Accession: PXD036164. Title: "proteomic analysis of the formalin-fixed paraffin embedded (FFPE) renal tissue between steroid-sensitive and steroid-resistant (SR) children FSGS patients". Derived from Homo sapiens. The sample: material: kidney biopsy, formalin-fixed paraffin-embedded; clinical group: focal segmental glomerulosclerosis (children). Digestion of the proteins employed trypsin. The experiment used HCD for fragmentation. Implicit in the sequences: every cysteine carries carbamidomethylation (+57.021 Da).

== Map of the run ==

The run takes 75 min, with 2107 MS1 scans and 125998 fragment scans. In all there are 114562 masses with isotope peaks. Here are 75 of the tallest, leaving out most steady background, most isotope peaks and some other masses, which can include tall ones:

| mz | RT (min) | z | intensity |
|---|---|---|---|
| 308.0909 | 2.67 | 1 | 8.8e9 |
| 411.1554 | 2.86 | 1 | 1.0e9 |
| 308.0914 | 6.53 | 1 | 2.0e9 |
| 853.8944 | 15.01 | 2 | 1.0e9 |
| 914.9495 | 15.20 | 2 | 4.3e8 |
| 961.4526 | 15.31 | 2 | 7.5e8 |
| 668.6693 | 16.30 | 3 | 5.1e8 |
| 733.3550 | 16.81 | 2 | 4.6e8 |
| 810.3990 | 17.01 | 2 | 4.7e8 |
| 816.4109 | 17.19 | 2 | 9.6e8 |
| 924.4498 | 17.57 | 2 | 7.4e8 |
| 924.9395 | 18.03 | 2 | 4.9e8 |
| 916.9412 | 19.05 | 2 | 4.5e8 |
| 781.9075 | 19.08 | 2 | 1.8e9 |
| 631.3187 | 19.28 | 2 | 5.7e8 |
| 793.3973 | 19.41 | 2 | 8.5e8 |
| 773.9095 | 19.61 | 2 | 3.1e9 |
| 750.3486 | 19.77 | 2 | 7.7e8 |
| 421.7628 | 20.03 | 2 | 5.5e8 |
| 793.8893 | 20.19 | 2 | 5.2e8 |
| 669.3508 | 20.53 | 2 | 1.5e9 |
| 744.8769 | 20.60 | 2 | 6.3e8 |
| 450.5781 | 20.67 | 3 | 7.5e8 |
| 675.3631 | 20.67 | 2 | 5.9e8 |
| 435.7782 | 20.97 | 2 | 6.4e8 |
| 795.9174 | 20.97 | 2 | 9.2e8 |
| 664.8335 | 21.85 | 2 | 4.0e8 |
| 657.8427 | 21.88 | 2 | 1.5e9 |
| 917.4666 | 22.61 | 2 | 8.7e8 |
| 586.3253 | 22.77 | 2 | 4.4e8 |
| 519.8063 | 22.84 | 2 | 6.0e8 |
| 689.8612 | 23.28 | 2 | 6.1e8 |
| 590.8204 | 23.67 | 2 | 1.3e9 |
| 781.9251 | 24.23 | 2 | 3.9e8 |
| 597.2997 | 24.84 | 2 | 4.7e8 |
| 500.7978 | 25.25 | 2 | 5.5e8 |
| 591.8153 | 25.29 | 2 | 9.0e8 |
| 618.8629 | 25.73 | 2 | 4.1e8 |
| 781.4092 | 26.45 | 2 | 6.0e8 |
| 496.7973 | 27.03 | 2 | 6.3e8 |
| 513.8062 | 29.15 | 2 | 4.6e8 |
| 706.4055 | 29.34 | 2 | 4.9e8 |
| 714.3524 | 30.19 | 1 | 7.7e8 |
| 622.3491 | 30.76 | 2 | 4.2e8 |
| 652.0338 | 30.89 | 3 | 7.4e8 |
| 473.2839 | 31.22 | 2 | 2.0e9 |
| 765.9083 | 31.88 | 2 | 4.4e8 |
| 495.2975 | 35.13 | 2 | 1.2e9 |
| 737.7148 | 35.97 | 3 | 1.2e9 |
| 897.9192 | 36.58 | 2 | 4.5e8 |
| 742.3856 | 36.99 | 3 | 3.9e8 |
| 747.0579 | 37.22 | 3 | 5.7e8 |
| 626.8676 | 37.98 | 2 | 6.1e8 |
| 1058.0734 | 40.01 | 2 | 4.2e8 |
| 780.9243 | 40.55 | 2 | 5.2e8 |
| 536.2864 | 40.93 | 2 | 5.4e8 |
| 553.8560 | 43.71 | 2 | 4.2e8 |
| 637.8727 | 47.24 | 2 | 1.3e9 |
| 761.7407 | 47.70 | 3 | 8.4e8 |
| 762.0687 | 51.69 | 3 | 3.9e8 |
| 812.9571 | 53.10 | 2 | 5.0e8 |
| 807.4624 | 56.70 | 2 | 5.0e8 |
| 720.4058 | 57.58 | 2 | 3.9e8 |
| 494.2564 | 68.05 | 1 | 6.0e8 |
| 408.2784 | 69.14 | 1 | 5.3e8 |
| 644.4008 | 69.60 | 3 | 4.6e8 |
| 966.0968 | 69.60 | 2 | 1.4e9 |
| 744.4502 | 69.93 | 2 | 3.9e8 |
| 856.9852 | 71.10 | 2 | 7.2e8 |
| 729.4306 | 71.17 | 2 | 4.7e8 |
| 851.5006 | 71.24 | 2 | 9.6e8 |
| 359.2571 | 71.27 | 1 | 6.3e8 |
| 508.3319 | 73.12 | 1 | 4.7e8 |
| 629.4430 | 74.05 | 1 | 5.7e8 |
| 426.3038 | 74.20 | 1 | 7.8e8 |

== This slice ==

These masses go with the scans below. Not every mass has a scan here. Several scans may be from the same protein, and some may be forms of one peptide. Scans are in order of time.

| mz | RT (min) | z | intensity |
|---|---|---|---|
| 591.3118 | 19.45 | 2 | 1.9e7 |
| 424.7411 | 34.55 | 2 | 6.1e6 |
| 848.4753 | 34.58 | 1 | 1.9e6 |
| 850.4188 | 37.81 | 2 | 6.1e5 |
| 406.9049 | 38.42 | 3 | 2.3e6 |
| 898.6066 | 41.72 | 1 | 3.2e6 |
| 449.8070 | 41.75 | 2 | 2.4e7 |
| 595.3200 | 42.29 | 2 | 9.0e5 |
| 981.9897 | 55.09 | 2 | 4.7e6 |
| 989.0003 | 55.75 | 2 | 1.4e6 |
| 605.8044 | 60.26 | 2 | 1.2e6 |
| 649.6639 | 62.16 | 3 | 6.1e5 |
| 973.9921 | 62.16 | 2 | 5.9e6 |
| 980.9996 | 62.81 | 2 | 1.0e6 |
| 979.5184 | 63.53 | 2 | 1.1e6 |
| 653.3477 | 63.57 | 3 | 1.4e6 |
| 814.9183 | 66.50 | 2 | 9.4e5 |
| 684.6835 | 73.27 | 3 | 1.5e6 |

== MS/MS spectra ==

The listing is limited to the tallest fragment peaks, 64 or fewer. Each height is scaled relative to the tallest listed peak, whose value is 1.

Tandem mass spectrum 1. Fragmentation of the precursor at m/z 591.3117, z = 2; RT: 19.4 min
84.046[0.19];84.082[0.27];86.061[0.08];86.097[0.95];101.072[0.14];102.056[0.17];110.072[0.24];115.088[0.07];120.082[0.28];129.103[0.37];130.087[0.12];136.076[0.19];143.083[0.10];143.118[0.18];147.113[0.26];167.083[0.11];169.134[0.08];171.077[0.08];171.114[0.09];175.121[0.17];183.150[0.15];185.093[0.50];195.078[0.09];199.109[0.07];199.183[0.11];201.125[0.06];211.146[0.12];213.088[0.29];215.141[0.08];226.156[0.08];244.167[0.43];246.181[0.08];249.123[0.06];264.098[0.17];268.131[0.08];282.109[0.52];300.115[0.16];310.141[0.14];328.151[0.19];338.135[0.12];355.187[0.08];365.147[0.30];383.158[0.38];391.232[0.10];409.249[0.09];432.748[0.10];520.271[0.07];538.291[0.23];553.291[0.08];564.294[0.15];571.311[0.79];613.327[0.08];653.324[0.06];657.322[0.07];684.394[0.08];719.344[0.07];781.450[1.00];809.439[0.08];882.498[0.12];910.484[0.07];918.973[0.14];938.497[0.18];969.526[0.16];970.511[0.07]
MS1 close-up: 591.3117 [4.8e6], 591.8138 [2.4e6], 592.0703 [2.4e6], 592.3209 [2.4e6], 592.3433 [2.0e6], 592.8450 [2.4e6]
Sequence: DPSTPLPTEPK (firm)
Protein: Solute carrier family 23 member 1 (SLC23A1, Q9UHI7)
Fragment assignments: y1 at 147.11; y2 at 244.17; y5 at 571.31; y6 at 684.39; y7 at 781.45; y7^2+ at 391.23; y8 at 882.50; y9 at 969.53; b2 at 213.09; y1-H2O at 129.10; y1-NH3 at 130.09; y2-H2O at 226.16; y8-H2O^2+ at 432.75; b2-H2O at 195.08; b3-H2O at 282.11; b4-H2O at 383.16; a2 at 185.09; int TP-CO at 171.11; int PL-CO at 183.15; int TP at 199.11; int PL at 211.15; int PTE-H2O at 310.14; int PTE at 328.15; int TPLP at 409.25; int PLPTE at 538.29; immonium E-H2O at 84.05; immonium K-NH3 at 84.08; immonium L/I at 86.10; immonium E at 102.06

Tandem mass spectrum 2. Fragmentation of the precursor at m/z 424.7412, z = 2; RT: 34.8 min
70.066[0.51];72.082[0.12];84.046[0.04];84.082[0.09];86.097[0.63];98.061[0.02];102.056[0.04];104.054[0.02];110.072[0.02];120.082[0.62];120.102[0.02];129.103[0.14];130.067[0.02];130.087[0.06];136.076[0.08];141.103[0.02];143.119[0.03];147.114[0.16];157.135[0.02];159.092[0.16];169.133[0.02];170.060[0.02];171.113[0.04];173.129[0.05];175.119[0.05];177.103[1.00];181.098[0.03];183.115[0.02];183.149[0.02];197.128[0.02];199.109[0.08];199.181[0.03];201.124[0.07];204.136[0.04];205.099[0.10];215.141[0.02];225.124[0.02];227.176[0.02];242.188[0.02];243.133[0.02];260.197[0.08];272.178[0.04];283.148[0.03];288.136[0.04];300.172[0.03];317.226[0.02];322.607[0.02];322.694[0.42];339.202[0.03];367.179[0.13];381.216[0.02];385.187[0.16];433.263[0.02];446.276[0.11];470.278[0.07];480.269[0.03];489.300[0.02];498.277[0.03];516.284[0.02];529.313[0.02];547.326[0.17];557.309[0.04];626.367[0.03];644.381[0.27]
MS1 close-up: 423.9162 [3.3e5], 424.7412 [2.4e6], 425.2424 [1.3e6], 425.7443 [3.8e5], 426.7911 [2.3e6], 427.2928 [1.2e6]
Sequence: GFPTWLK (firm)
Protein: Ezrin (EZR, P15311)
Fragment assignments: y1 at 147.11; y2 at 260.20; y3 at 446.28; y4 at 547.33; y5 at 644.38; y5^2+ at 322.69; b2 at 205.10; y1-H2O at 129.10; y1-NH3 at 130.09; y2-H2O at 242.19; y4-H2O at 529.31; y5-H2O at 626.37; b4-H2O at 385.19; a2 at 177.10; int PT-CO at 171.11; int PT-H2O at 181.10; int PT at 199.11; int WL-CO at 272.18; int TW at 288.14; int WL at 300.17; int PTWL at 498.28; immonium P at 70.07; immonium K-NH3 at 84.08; immonium L/I at 86.10; immonium F at 120.08; immonium W at 159.09

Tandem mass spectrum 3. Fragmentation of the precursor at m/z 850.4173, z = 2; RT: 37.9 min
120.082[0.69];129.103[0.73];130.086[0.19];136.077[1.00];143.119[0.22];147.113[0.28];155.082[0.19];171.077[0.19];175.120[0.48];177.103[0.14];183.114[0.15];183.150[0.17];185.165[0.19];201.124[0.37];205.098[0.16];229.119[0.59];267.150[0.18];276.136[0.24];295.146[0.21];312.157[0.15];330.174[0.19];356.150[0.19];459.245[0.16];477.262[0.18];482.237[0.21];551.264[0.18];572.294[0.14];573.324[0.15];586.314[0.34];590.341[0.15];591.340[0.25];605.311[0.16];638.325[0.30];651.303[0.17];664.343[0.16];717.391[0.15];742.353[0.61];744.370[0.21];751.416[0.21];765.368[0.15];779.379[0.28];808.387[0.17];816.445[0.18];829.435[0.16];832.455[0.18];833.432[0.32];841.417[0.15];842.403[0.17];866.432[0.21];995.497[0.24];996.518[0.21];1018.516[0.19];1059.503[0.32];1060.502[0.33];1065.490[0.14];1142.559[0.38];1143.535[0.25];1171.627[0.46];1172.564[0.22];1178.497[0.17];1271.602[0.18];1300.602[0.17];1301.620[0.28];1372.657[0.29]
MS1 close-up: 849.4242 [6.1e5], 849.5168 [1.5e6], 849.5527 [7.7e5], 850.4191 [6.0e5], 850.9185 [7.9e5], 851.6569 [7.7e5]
Sequence: VEVTEFEDIK(fo)SGYR (good)
Protein: Protein SET (SET, Q01105) (or a close relative)
Fragment assignments: y1 at 175.12; y4 at 482.24; y5 at 638.33; y6 at 751.42; y7 at 866.43; y8 at 995.50; y9 at 1142.56; y10 at 1271.60; y11 at 1372.66; b2 at 229.12; a2 at 201.12; precursor-H2O^2+ at 841.42; immonium F at 120.08; immonium Y at 136.08

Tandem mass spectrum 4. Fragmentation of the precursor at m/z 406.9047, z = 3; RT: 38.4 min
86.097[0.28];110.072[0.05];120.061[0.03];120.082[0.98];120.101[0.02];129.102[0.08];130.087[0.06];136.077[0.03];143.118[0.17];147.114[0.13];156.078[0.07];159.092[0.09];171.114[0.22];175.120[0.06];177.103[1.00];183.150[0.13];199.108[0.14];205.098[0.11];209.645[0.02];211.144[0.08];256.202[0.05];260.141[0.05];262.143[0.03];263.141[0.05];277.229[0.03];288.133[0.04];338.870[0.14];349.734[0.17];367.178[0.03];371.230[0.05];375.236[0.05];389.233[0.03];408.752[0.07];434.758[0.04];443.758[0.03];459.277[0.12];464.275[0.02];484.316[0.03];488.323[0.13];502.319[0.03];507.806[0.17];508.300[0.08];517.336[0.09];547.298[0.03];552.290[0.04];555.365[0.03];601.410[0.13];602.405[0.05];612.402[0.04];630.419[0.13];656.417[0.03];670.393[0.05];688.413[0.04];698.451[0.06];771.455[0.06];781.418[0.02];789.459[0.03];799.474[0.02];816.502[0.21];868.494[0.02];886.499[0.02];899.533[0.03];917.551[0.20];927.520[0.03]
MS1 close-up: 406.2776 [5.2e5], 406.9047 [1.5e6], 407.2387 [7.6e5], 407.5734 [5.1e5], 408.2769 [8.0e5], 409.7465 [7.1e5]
Compared with scan 2, this peptide measures about 370.22 Da heavier. Recurring here: that scan's b2 and y1. Moved by the same mass, divided by the ion's charge: that scan's y2 to 630.42 (y5 here), y3 to 816.50 (y6 here), y4 to 917.55 (y7 here), y5^2+ to 507.81 (y8^2+ here).
Sequence: GFPTWLK(me)LDK (fair); alternatively GFPTWLKLD(me)K (speculative)
These differ only in where the modification sits.
Protein: Ezrin (EZR, P15311)
Fragment assignments under the best match: y1 at 147.11; y2 at 262.14; y4 at 517.34; y5 at 630.42; y6 at 816.50; y6^2+ at 408.75; y7 at 917.55; y7^2+ at 459.28; y8^2+ at 507.81; y8^3+ at 338.87; b2 at 205.10; y1-H2O at 129.10; y1-NH3 at 130.09; y6-NH3 at 799.47; y7-H2O at 899.53; a2 at 177.10; int PT-CO at 171.11; int PT at 199.11; int LK(me) at 256.20; int K(me)LD at 371.23; int LK(me)LD at 484.32; int WLK(me)L at 555.37; immonium L/I at 86.10; immonium F at 120.08; immonium W at 159.09

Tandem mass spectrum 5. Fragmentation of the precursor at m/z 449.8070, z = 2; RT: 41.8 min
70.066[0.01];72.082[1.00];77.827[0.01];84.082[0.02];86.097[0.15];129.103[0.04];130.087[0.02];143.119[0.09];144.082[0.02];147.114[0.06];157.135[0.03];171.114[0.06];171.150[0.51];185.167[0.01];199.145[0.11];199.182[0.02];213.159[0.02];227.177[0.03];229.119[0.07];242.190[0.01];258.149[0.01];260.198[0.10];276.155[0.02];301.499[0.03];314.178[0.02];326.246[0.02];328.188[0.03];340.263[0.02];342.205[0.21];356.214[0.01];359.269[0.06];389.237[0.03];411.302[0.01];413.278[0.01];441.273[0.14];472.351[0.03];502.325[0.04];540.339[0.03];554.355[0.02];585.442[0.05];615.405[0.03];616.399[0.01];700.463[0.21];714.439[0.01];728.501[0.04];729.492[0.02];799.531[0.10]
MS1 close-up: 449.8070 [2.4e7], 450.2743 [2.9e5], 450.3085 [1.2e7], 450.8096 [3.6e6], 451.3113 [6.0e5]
Sequence: VALLLLEK (good)
Protein: Ankyrin-2 (ANK2, Q01484) (or a close relative)
Fragment assignments: y1 at 147.11; y2 at 276.16; y3 at 389.24; y4 at 502.33; y5 at 615.41; y6 at 728.50; y7 at 799.53; b2 at 171.11; y1-H2O at 129.10; y1-NH3 at 130.09; y2-H2O at 258.15; a2 at 143.12; int LL-CO at 199.18; int LL at 227.18; int LLL at 340.26; immonium V at 72.08; immonium K-NH3 at 84.08; immonium L/I at 86.10
Likely also present: VVDLLVIK (2+), giving b2 at 199.15; y2 at 260.20; y3 at 359.27; y4 at 472.35; b5 at 540.34; y6 at 700.46

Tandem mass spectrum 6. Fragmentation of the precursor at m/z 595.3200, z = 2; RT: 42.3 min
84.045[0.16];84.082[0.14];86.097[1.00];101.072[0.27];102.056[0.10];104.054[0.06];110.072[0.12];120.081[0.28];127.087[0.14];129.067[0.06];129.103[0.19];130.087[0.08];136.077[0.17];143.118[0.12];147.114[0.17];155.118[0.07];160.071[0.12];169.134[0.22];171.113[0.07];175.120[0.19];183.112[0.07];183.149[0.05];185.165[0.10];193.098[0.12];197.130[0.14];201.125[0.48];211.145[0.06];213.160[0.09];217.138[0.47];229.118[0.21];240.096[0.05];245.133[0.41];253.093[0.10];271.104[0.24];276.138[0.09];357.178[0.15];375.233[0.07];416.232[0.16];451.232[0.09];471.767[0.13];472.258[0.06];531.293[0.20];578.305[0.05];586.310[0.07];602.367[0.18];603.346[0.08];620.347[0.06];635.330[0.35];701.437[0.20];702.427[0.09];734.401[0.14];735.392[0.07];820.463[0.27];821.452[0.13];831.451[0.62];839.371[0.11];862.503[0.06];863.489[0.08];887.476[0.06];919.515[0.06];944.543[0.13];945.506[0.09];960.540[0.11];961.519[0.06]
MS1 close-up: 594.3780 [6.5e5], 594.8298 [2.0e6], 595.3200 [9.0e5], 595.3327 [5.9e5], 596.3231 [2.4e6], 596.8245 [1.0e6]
Sequence: DLQMVN(deam)ISLR (speculative)
Protein: Prohibitin-2 (PHB2, Q99623), if the peptide is right
Fragment assignments: y1 at 175.12; y3 at 375.23; y5 at 603.35; y6 at 702.43; y8 at 961.52; b2 at 229.12; b3 at 357.18; y8-H2O^2+ at 472.26; a2 at 201.13; precursor-H2O^2+ at 586.31; immonium Q-NH3 at 84.05; immonium L/I at 86.10; immonium Q at 101.07; immonium M at 104.05

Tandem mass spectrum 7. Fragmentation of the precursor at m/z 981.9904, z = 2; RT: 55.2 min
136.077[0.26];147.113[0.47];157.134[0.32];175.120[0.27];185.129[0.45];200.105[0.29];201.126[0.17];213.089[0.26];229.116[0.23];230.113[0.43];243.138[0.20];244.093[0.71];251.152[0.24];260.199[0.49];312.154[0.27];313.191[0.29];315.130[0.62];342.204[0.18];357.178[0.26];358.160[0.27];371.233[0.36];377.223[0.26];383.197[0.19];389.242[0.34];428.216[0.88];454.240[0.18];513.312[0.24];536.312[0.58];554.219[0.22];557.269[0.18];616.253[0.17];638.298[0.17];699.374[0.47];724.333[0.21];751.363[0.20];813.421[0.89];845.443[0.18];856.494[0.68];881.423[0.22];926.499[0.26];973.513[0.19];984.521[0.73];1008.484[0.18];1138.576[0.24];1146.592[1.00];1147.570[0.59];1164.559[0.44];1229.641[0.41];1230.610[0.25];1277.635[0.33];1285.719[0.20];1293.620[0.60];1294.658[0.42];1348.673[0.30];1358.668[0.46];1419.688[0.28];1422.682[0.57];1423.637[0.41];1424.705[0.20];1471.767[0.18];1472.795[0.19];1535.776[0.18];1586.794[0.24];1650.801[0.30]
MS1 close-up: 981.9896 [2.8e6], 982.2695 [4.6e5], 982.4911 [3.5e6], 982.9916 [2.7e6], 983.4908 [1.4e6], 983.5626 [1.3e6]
Sequence: IAQDLEM(ox)YGINYFEIK (firm)
Protein: Ezrin (EZR, P15311)
Fragment assignments: y1 at 147.11; y2 at 260.20; y3 at 389.24; y4 at 536.31; y5 at 699.37; y6 at 813.42; y7 at 926.50; y9 at 1146.59; y10 at 1293.62; y11 at 1422.68; y12 at 1535.78; y13 at 1650.80; b2 at 185.13; b3 at 313.19; b4 at 428.22; y3-H2O at 371.23; y11-CH4SO at 1358.67; y12-CH4SO at 1471.77; y13-CH4SO at 1586.79; y14-NH3^2+ at 881.42; a2 at 157.13; int AQD at 315.13; int QDL at 357.18; int DLE at 358.16; immonium Y at 136.08

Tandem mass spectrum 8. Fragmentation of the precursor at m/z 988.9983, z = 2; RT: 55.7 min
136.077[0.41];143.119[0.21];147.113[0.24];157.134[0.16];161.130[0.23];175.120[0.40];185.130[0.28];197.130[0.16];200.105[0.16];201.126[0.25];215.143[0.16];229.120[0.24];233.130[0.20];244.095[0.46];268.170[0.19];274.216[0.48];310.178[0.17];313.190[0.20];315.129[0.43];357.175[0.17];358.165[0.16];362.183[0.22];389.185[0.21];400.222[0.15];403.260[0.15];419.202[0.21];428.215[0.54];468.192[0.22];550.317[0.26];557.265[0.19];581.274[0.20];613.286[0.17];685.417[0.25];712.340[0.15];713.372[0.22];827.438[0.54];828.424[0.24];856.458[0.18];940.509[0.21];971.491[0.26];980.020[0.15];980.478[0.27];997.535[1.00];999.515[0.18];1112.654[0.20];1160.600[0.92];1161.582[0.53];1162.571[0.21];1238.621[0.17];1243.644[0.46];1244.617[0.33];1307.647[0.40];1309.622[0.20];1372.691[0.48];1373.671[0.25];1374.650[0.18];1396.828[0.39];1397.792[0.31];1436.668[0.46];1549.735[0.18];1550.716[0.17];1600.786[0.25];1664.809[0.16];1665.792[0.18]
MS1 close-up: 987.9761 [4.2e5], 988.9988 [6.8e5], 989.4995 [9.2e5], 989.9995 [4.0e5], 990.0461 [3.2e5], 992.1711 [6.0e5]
Against scan 7, this peptide measures about 14.02 Da heavier. The peaks in common include scan 7's b2, b3 and b4. Moved by the same mass: scan 7's y1 to 161.13, y2 to 274.22, y3 to 403.26, y4 to 550.32, y6 to 827.44.
Sequence: IAQDLEM(ox)YGINYFEIK(me) (good)
Protein: Ezrin (EZR, P15311)
Fragment assignments: y1 at 161.13; y2 at 274.22; y3 at 403.26; y4 at 550.32; y6 at 827.44; y7 at 940.51; y8 at 997.54; y9 at 1160.60; y10 at 1307.65; y11 at 1436.67; y12 at 1549.74; y13 at 1664.81; b2 at 185.13; b3 at 313.19; b4 at 428.22; y1-H2O at 143.12; y10-CH4SO at 1243.64; y11-CH4SO at 1372.69; a2 at 157.13; a4 at 400.22; precursor-NH3^2+ at 980.48; int AQD at 315.13; int DLE at 358.17; immonium Y at 136.08

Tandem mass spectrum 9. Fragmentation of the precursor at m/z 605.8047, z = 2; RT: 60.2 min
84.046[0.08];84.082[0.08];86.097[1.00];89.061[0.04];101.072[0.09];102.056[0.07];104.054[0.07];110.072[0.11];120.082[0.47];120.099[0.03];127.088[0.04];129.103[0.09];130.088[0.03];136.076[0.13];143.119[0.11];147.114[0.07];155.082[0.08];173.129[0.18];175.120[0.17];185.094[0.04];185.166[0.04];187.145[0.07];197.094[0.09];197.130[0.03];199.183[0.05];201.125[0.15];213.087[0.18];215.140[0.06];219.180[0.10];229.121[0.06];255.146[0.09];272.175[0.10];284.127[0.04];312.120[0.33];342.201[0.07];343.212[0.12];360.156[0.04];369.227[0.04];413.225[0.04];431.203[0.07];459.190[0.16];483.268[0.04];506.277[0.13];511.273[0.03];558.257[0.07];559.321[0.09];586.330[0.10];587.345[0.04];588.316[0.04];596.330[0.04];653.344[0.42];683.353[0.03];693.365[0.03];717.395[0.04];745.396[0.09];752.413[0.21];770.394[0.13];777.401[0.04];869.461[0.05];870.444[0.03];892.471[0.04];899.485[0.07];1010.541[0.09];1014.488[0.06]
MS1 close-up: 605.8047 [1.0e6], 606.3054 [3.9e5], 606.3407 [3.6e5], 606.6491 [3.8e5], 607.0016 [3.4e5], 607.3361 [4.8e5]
Sequence: (fo)-APDFVFYAPR (good)
Protein: Ezrin (EZR, P15311) (or a close relative)
Fragment assignments: y1 at 175.12; y2 at 272.18; y3 at 343.21; y4 at 506.28; y5 at 653.34; y6 at 752.41; y7 at 899.49; b2 at 197.09; b3 at 312.12; b4 at 459.19; b5 at 558.26; y2-NH3 at 255.15; a3 at 284.13; int PDF at 360.16; immonium F at 120.08; immonium Y at 136.08

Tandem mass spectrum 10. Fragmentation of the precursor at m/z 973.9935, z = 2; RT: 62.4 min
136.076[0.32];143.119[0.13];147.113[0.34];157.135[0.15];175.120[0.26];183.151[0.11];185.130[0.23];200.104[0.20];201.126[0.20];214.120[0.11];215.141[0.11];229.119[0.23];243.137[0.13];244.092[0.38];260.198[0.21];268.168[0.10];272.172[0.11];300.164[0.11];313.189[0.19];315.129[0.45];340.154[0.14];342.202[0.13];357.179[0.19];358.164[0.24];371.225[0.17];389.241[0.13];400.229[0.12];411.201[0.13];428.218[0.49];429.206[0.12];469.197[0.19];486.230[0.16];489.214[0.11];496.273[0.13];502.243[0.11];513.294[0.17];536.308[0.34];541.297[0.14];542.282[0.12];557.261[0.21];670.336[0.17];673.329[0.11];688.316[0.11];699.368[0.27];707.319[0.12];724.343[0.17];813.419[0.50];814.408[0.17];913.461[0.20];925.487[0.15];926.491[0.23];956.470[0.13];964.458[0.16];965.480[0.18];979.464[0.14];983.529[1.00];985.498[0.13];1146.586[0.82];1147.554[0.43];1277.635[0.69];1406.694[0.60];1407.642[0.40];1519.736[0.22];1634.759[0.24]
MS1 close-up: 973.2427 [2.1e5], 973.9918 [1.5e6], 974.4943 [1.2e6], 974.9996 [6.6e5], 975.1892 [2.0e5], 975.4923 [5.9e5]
Relative to scan 7, the neutral mass is about 15.99 Da lighter. Shared peaks include that scan's y1, y2, y3, y4, y5, y6, y7 and y9. Moved by the same mass: that scan's y10 to 1277.64, y11 to 1406.69.
Sequence: IAQDLEMYGINYFEIK (firm)
Protein: Ezrin (EZR, P15311)
Fragment assignments: y1 at 147.11; y2 at 260.20; y3 at 389.24; y4 at 536.31; y5 at 699.37; y6 at 813.42; y7 at 926.49; y8 at 983.53; y9 at 1146.59; y10 at 1277.64; y11 at 1406.69; y12 at 1519.74; y13 at 1634.76; b2 at 185.13; b3 at 313.19; b4 at 428.22; b5 at 541.30; b6 at 670.34; b8 at 964.46; y3-H2O at 371.23; a2 at 157.14; precursor-NH3^2+ at 965.48; int AQ at 200.10; int DL-CO at 201.13; int LE-CO at 215.14; int DL at 229.12; int LE at 243.14; int QD at 244.09; int AQD at 315.13; int DLE-H2O at 340.15; int QDL at 357.18; int DLE at 358.16; immonium Y at 136.08

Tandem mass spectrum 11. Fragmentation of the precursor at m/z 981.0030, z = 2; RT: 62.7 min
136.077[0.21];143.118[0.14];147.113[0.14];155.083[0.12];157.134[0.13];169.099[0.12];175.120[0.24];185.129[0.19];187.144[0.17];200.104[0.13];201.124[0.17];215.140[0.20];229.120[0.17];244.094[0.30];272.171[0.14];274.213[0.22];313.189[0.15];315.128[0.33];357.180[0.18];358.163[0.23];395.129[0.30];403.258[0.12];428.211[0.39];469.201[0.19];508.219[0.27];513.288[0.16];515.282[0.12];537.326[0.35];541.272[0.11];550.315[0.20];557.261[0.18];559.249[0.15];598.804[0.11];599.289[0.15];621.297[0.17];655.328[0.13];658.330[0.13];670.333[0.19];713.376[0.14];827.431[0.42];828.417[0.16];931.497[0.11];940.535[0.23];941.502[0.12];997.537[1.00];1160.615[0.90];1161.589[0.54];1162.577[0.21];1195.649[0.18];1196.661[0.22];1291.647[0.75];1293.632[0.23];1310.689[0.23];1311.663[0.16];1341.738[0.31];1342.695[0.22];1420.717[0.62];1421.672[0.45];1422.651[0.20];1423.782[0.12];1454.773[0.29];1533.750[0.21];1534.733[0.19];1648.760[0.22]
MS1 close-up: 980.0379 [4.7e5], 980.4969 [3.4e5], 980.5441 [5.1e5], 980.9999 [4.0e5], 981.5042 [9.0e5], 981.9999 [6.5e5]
Relative to scan 10, the neutral mass is about 14.02 Da heavier. The peaks in common include that scan's b2, b3, b4 and b6. Shifted by that mass: scan 10's y2 to 274.21, y3 to 403.26, y4 to 550.32, y5 to 713.38, y6 to 827.43.
Sequence: IAQDLEMYGINYFEIK(me) (fair); alternatively IAQDLEMYGINYFE(me)IK (speculative)
These differ only in where the modification sits.
Protein: Ezrin (EZR, P15311), if the peptide is right
Fragment assignments under the best match: y2 at 274.21; y3 at 403.26; y4 at 550.32; y5 at 713.38; y6 at 827.43; y8 at 997.54; y9 at 1160.62; y10 at 1291.65; y12 at 1533.75; y13 at 1648.76; b2 at 185.13; b3 at 313.19; b4 at 428.21; b6 at 670.33; y1-H2O at 143.12; a2 at 157.13; int AQD at 315.13; int QDL at 357.18; int DLE at 358.16; immonium Y at 136.08

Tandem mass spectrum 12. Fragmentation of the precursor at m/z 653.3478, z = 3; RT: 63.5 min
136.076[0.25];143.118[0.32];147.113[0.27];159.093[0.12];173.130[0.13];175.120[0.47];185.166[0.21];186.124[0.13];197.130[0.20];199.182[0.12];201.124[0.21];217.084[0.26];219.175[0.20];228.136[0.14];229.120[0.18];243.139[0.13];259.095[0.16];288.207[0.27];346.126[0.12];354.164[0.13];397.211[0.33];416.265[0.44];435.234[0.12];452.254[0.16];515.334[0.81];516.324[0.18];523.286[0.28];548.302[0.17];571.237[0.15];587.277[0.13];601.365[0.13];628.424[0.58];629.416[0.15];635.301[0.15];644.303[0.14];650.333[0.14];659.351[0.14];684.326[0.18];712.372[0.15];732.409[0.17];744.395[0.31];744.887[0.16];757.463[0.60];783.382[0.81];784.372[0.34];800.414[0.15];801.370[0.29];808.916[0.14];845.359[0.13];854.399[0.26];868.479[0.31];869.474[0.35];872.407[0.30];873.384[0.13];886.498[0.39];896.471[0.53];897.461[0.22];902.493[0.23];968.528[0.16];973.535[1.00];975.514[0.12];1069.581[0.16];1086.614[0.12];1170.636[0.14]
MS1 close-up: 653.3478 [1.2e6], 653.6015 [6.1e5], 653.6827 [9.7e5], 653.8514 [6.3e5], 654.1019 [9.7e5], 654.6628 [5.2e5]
Sequence: QLEESVDALSEELVQLR (firm)
Protein: Kinesin-1 heavy chain (KIF5B, P33176)
Fragment assignments: y1 at 175.12; y2 at 288.21; y3 at 416.27; y4 at 515.33; y5 at 628.42; y6 at 757.46; y7 at 886.50; y8 at 973.54; y9 at 1086.61; b5 at 587.28; b7 at 801.37; b8 at 872.41; y7-NH3 at 869.47; y9-NH3 at 1069.58; b3-NH3 at 354.16; b8-H2O at 854.40; int LS-CO at 173.13; int LS at 201.12; int ES at 217.08; int VQ at 228.14; int EE at 259.10; int EES at 346.13

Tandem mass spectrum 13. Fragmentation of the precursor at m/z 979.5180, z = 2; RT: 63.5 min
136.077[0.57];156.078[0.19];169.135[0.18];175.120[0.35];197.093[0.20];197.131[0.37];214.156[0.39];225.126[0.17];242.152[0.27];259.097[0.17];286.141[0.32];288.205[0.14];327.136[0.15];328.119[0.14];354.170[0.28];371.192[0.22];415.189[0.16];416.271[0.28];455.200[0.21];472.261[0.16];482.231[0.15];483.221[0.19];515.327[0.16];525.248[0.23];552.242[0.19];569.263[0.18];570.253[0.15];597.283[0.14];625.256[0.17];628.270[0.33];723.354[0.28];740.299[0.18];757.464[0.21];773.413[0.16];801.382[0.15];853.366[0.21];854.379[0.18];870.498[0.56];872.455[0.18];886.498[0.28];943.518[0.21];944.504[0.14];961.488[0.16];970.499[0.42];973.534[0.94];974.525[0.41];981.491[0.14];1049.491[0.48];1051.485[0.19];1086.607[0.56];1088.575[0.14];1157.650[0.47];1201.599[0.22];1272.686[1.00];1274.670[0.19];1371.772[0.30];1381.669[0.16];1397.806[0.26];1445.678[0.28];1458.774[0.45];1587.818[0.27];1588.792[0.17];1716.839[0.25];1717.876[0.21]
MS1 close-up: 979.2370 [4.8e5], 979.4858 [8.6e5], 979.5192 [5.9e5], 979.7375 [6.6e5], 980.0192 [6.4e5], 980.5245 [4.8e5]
Same neutral mass as scan 12, in a different charge state and at about the same time. Recurring here: that scan's y1, y2, y4, y6, y7, y8 and y9.
Sequence: QLEESVDALSEELVQLR (firm)
Protein: Kinesin-1 heavy chain (KIF5B, P33176)
Fragment assignments: y1 at 175.12; y2 at 288.21; y4 at 515.33; y6 at 757.46; y7 at 886.50; y8 at 973.53; y9 at 1086.61; y10 at 1157.65; y11 at 1272.69; y12 at 1371.77; y13 at 1458.77; y14 at 1587.82; y15 at 1716.84; b2 at 242.15; b3 at 371.19; b2-NH3 at 225.13; b3-NH3 at 354.17; b4-H2O at 482.23; b5-H2O at 569.26; b8-H2O at 854.38; a2 at 214.16; precursor-H2O^2+ at 970.50; int VDA at 286.14

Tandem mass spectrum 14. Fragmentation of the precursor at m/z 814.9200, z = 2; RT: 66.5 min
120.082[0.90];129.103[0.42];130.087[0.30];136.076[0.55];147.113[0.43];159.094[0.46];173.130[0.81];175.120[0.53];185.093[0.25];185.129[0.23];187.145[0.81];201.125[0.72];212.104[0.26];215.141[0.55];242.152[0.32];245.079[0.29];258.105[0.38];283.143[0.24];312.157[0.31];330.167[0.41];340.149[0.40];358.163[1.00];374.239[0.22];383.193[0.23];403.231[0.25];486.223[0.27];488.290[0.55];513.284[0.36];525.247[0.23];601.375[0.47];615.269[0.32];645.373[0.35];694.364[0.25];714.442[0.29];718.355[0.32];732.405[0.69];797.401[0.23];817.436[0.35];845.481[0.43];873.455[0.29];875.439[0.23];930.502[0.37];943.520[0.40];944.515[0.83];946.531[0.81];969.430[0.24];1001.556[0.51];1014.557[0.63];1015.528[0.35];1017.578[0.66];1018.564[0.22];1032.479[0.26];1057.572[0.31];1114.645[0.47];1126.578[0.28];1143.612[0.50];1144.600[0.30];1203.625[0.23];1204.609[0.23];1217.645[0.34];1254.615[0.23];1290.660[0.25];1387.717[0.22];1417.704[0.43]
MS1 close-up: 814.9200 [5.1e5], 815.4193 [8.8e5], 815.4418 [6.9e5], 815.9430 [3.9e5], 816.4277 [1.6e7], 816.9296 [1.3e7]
Sequence: (fo)-DTLQEANDILNNLK (good)
Protein: Laminin subunit gamma-1 (LAMC1, P11047)
Fragment assignments: y1 at 147.11; y3 at 374.24; y4 at 488.29; y5 at 601.38; y6 at 714.44; y8 at 943.52; y9 at 1014.56; y10 at 1143.61; b2 at 245.08; b3 at 358.16; b4 at 486.22; b5 at 615.27; y1-H2O at 129.10; y1-NH3 at 130.09; y10-NH3 at 1126.58; y11-NH3 at 1254.62; b3-H2O at 340.15; a3 at 330.17

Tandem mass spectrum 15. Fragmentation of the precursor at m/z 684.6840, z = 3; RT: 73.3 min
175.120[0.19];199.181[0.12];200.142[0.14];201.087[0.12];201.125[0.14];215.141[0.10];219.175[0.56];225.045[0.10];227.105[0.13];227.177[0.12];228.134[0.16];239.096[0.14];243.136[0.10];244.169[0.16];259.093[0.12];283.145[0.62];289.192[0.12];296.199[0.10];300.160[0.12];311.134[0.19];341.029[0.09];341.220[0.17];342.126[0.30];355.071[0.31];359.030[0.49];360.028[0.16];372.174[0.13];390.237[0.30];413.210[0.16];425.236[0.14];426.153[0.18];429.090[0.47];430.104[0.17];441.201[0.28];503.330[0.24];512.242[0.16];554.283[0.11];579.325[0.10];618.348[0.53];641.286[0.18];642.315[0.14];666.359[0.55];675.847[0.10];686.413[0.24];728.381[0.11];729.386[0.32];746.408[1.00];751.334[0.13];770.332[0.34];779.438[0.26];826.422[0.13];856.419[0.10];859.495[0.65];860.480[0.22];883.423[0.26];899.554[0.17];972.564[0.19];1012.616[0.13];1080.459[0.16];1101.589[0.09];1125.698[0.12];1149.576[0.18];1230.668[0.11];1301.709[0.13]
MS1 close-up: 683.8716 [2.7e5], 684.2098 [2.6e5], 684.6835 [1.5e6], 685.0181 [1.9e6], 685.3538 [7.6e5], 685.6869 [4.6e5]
Sequence: unassigned

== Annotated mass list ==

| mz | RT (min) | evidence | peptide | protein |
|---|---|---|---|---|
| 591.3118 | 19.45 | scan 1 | DPSTPLPTEPK | SLC23A1 |
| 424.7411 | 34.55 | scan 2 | GFPTWLK | EZR |
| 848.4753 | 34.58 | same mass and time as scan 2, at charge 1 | GFPTWLK | EZR |
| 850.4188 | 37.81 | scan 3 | VEVTEFEDIK(fo)SGYR | SET (or a close relative) |
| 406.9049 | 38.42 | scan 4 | GFPTWLK(me)LDK (site uncertain) | EZR |
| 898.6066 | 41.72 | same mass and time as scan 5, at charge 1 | VALLLLEK | ANK2 (or a close relative) |
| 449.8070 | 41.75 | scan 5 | VALLLLEK | ANK2 (or a close relative) |
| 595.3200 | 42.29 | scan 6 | DLQMVN(deam)ISLR (only a guess) | PHB2, if the peptide is right |
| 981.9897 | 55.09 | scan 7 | IAQDLEM(ox)YGINYFEIK | EZR |
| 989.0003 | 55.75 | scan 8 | IAQDLEM(ox)YGINYFEIK(me) | EZR |
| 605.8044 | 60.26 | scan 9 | (fo)-APDFVFYAPR | EZR (or a close relative) |
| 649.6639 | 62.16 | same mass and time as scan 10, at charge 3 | IAQDLEMYGINYFEIK | EZR |
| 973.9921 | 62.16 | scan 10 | IAQDLEMYGINYFEIK | EZR |
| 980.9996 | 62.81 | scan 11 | IAQDLEMYGINYFEIK(me) (uncertain) | EZR, if the peptide is right |
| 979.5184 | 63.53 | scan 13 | QLEESVDALSEELVQLR | KIF5B |
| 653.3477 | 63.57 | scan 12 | QLEESVDALSEELVQLR | KIF5B |
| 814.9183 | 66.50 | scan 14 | (fo)-DTLQEANDILNNLK | LAMC1 |
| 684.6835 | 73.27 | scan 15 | unassigned | - |

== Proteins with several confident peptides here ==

- Scans 2, 4, 7, 8, 9 and 10: 4 peptides of Ezrin (EZR, P15311). These scans cover residues 54-63, 194-209 and 264-273 of its 586 residues. 1 of the peptides could also come from a close relative. Scan 11 may belong here too.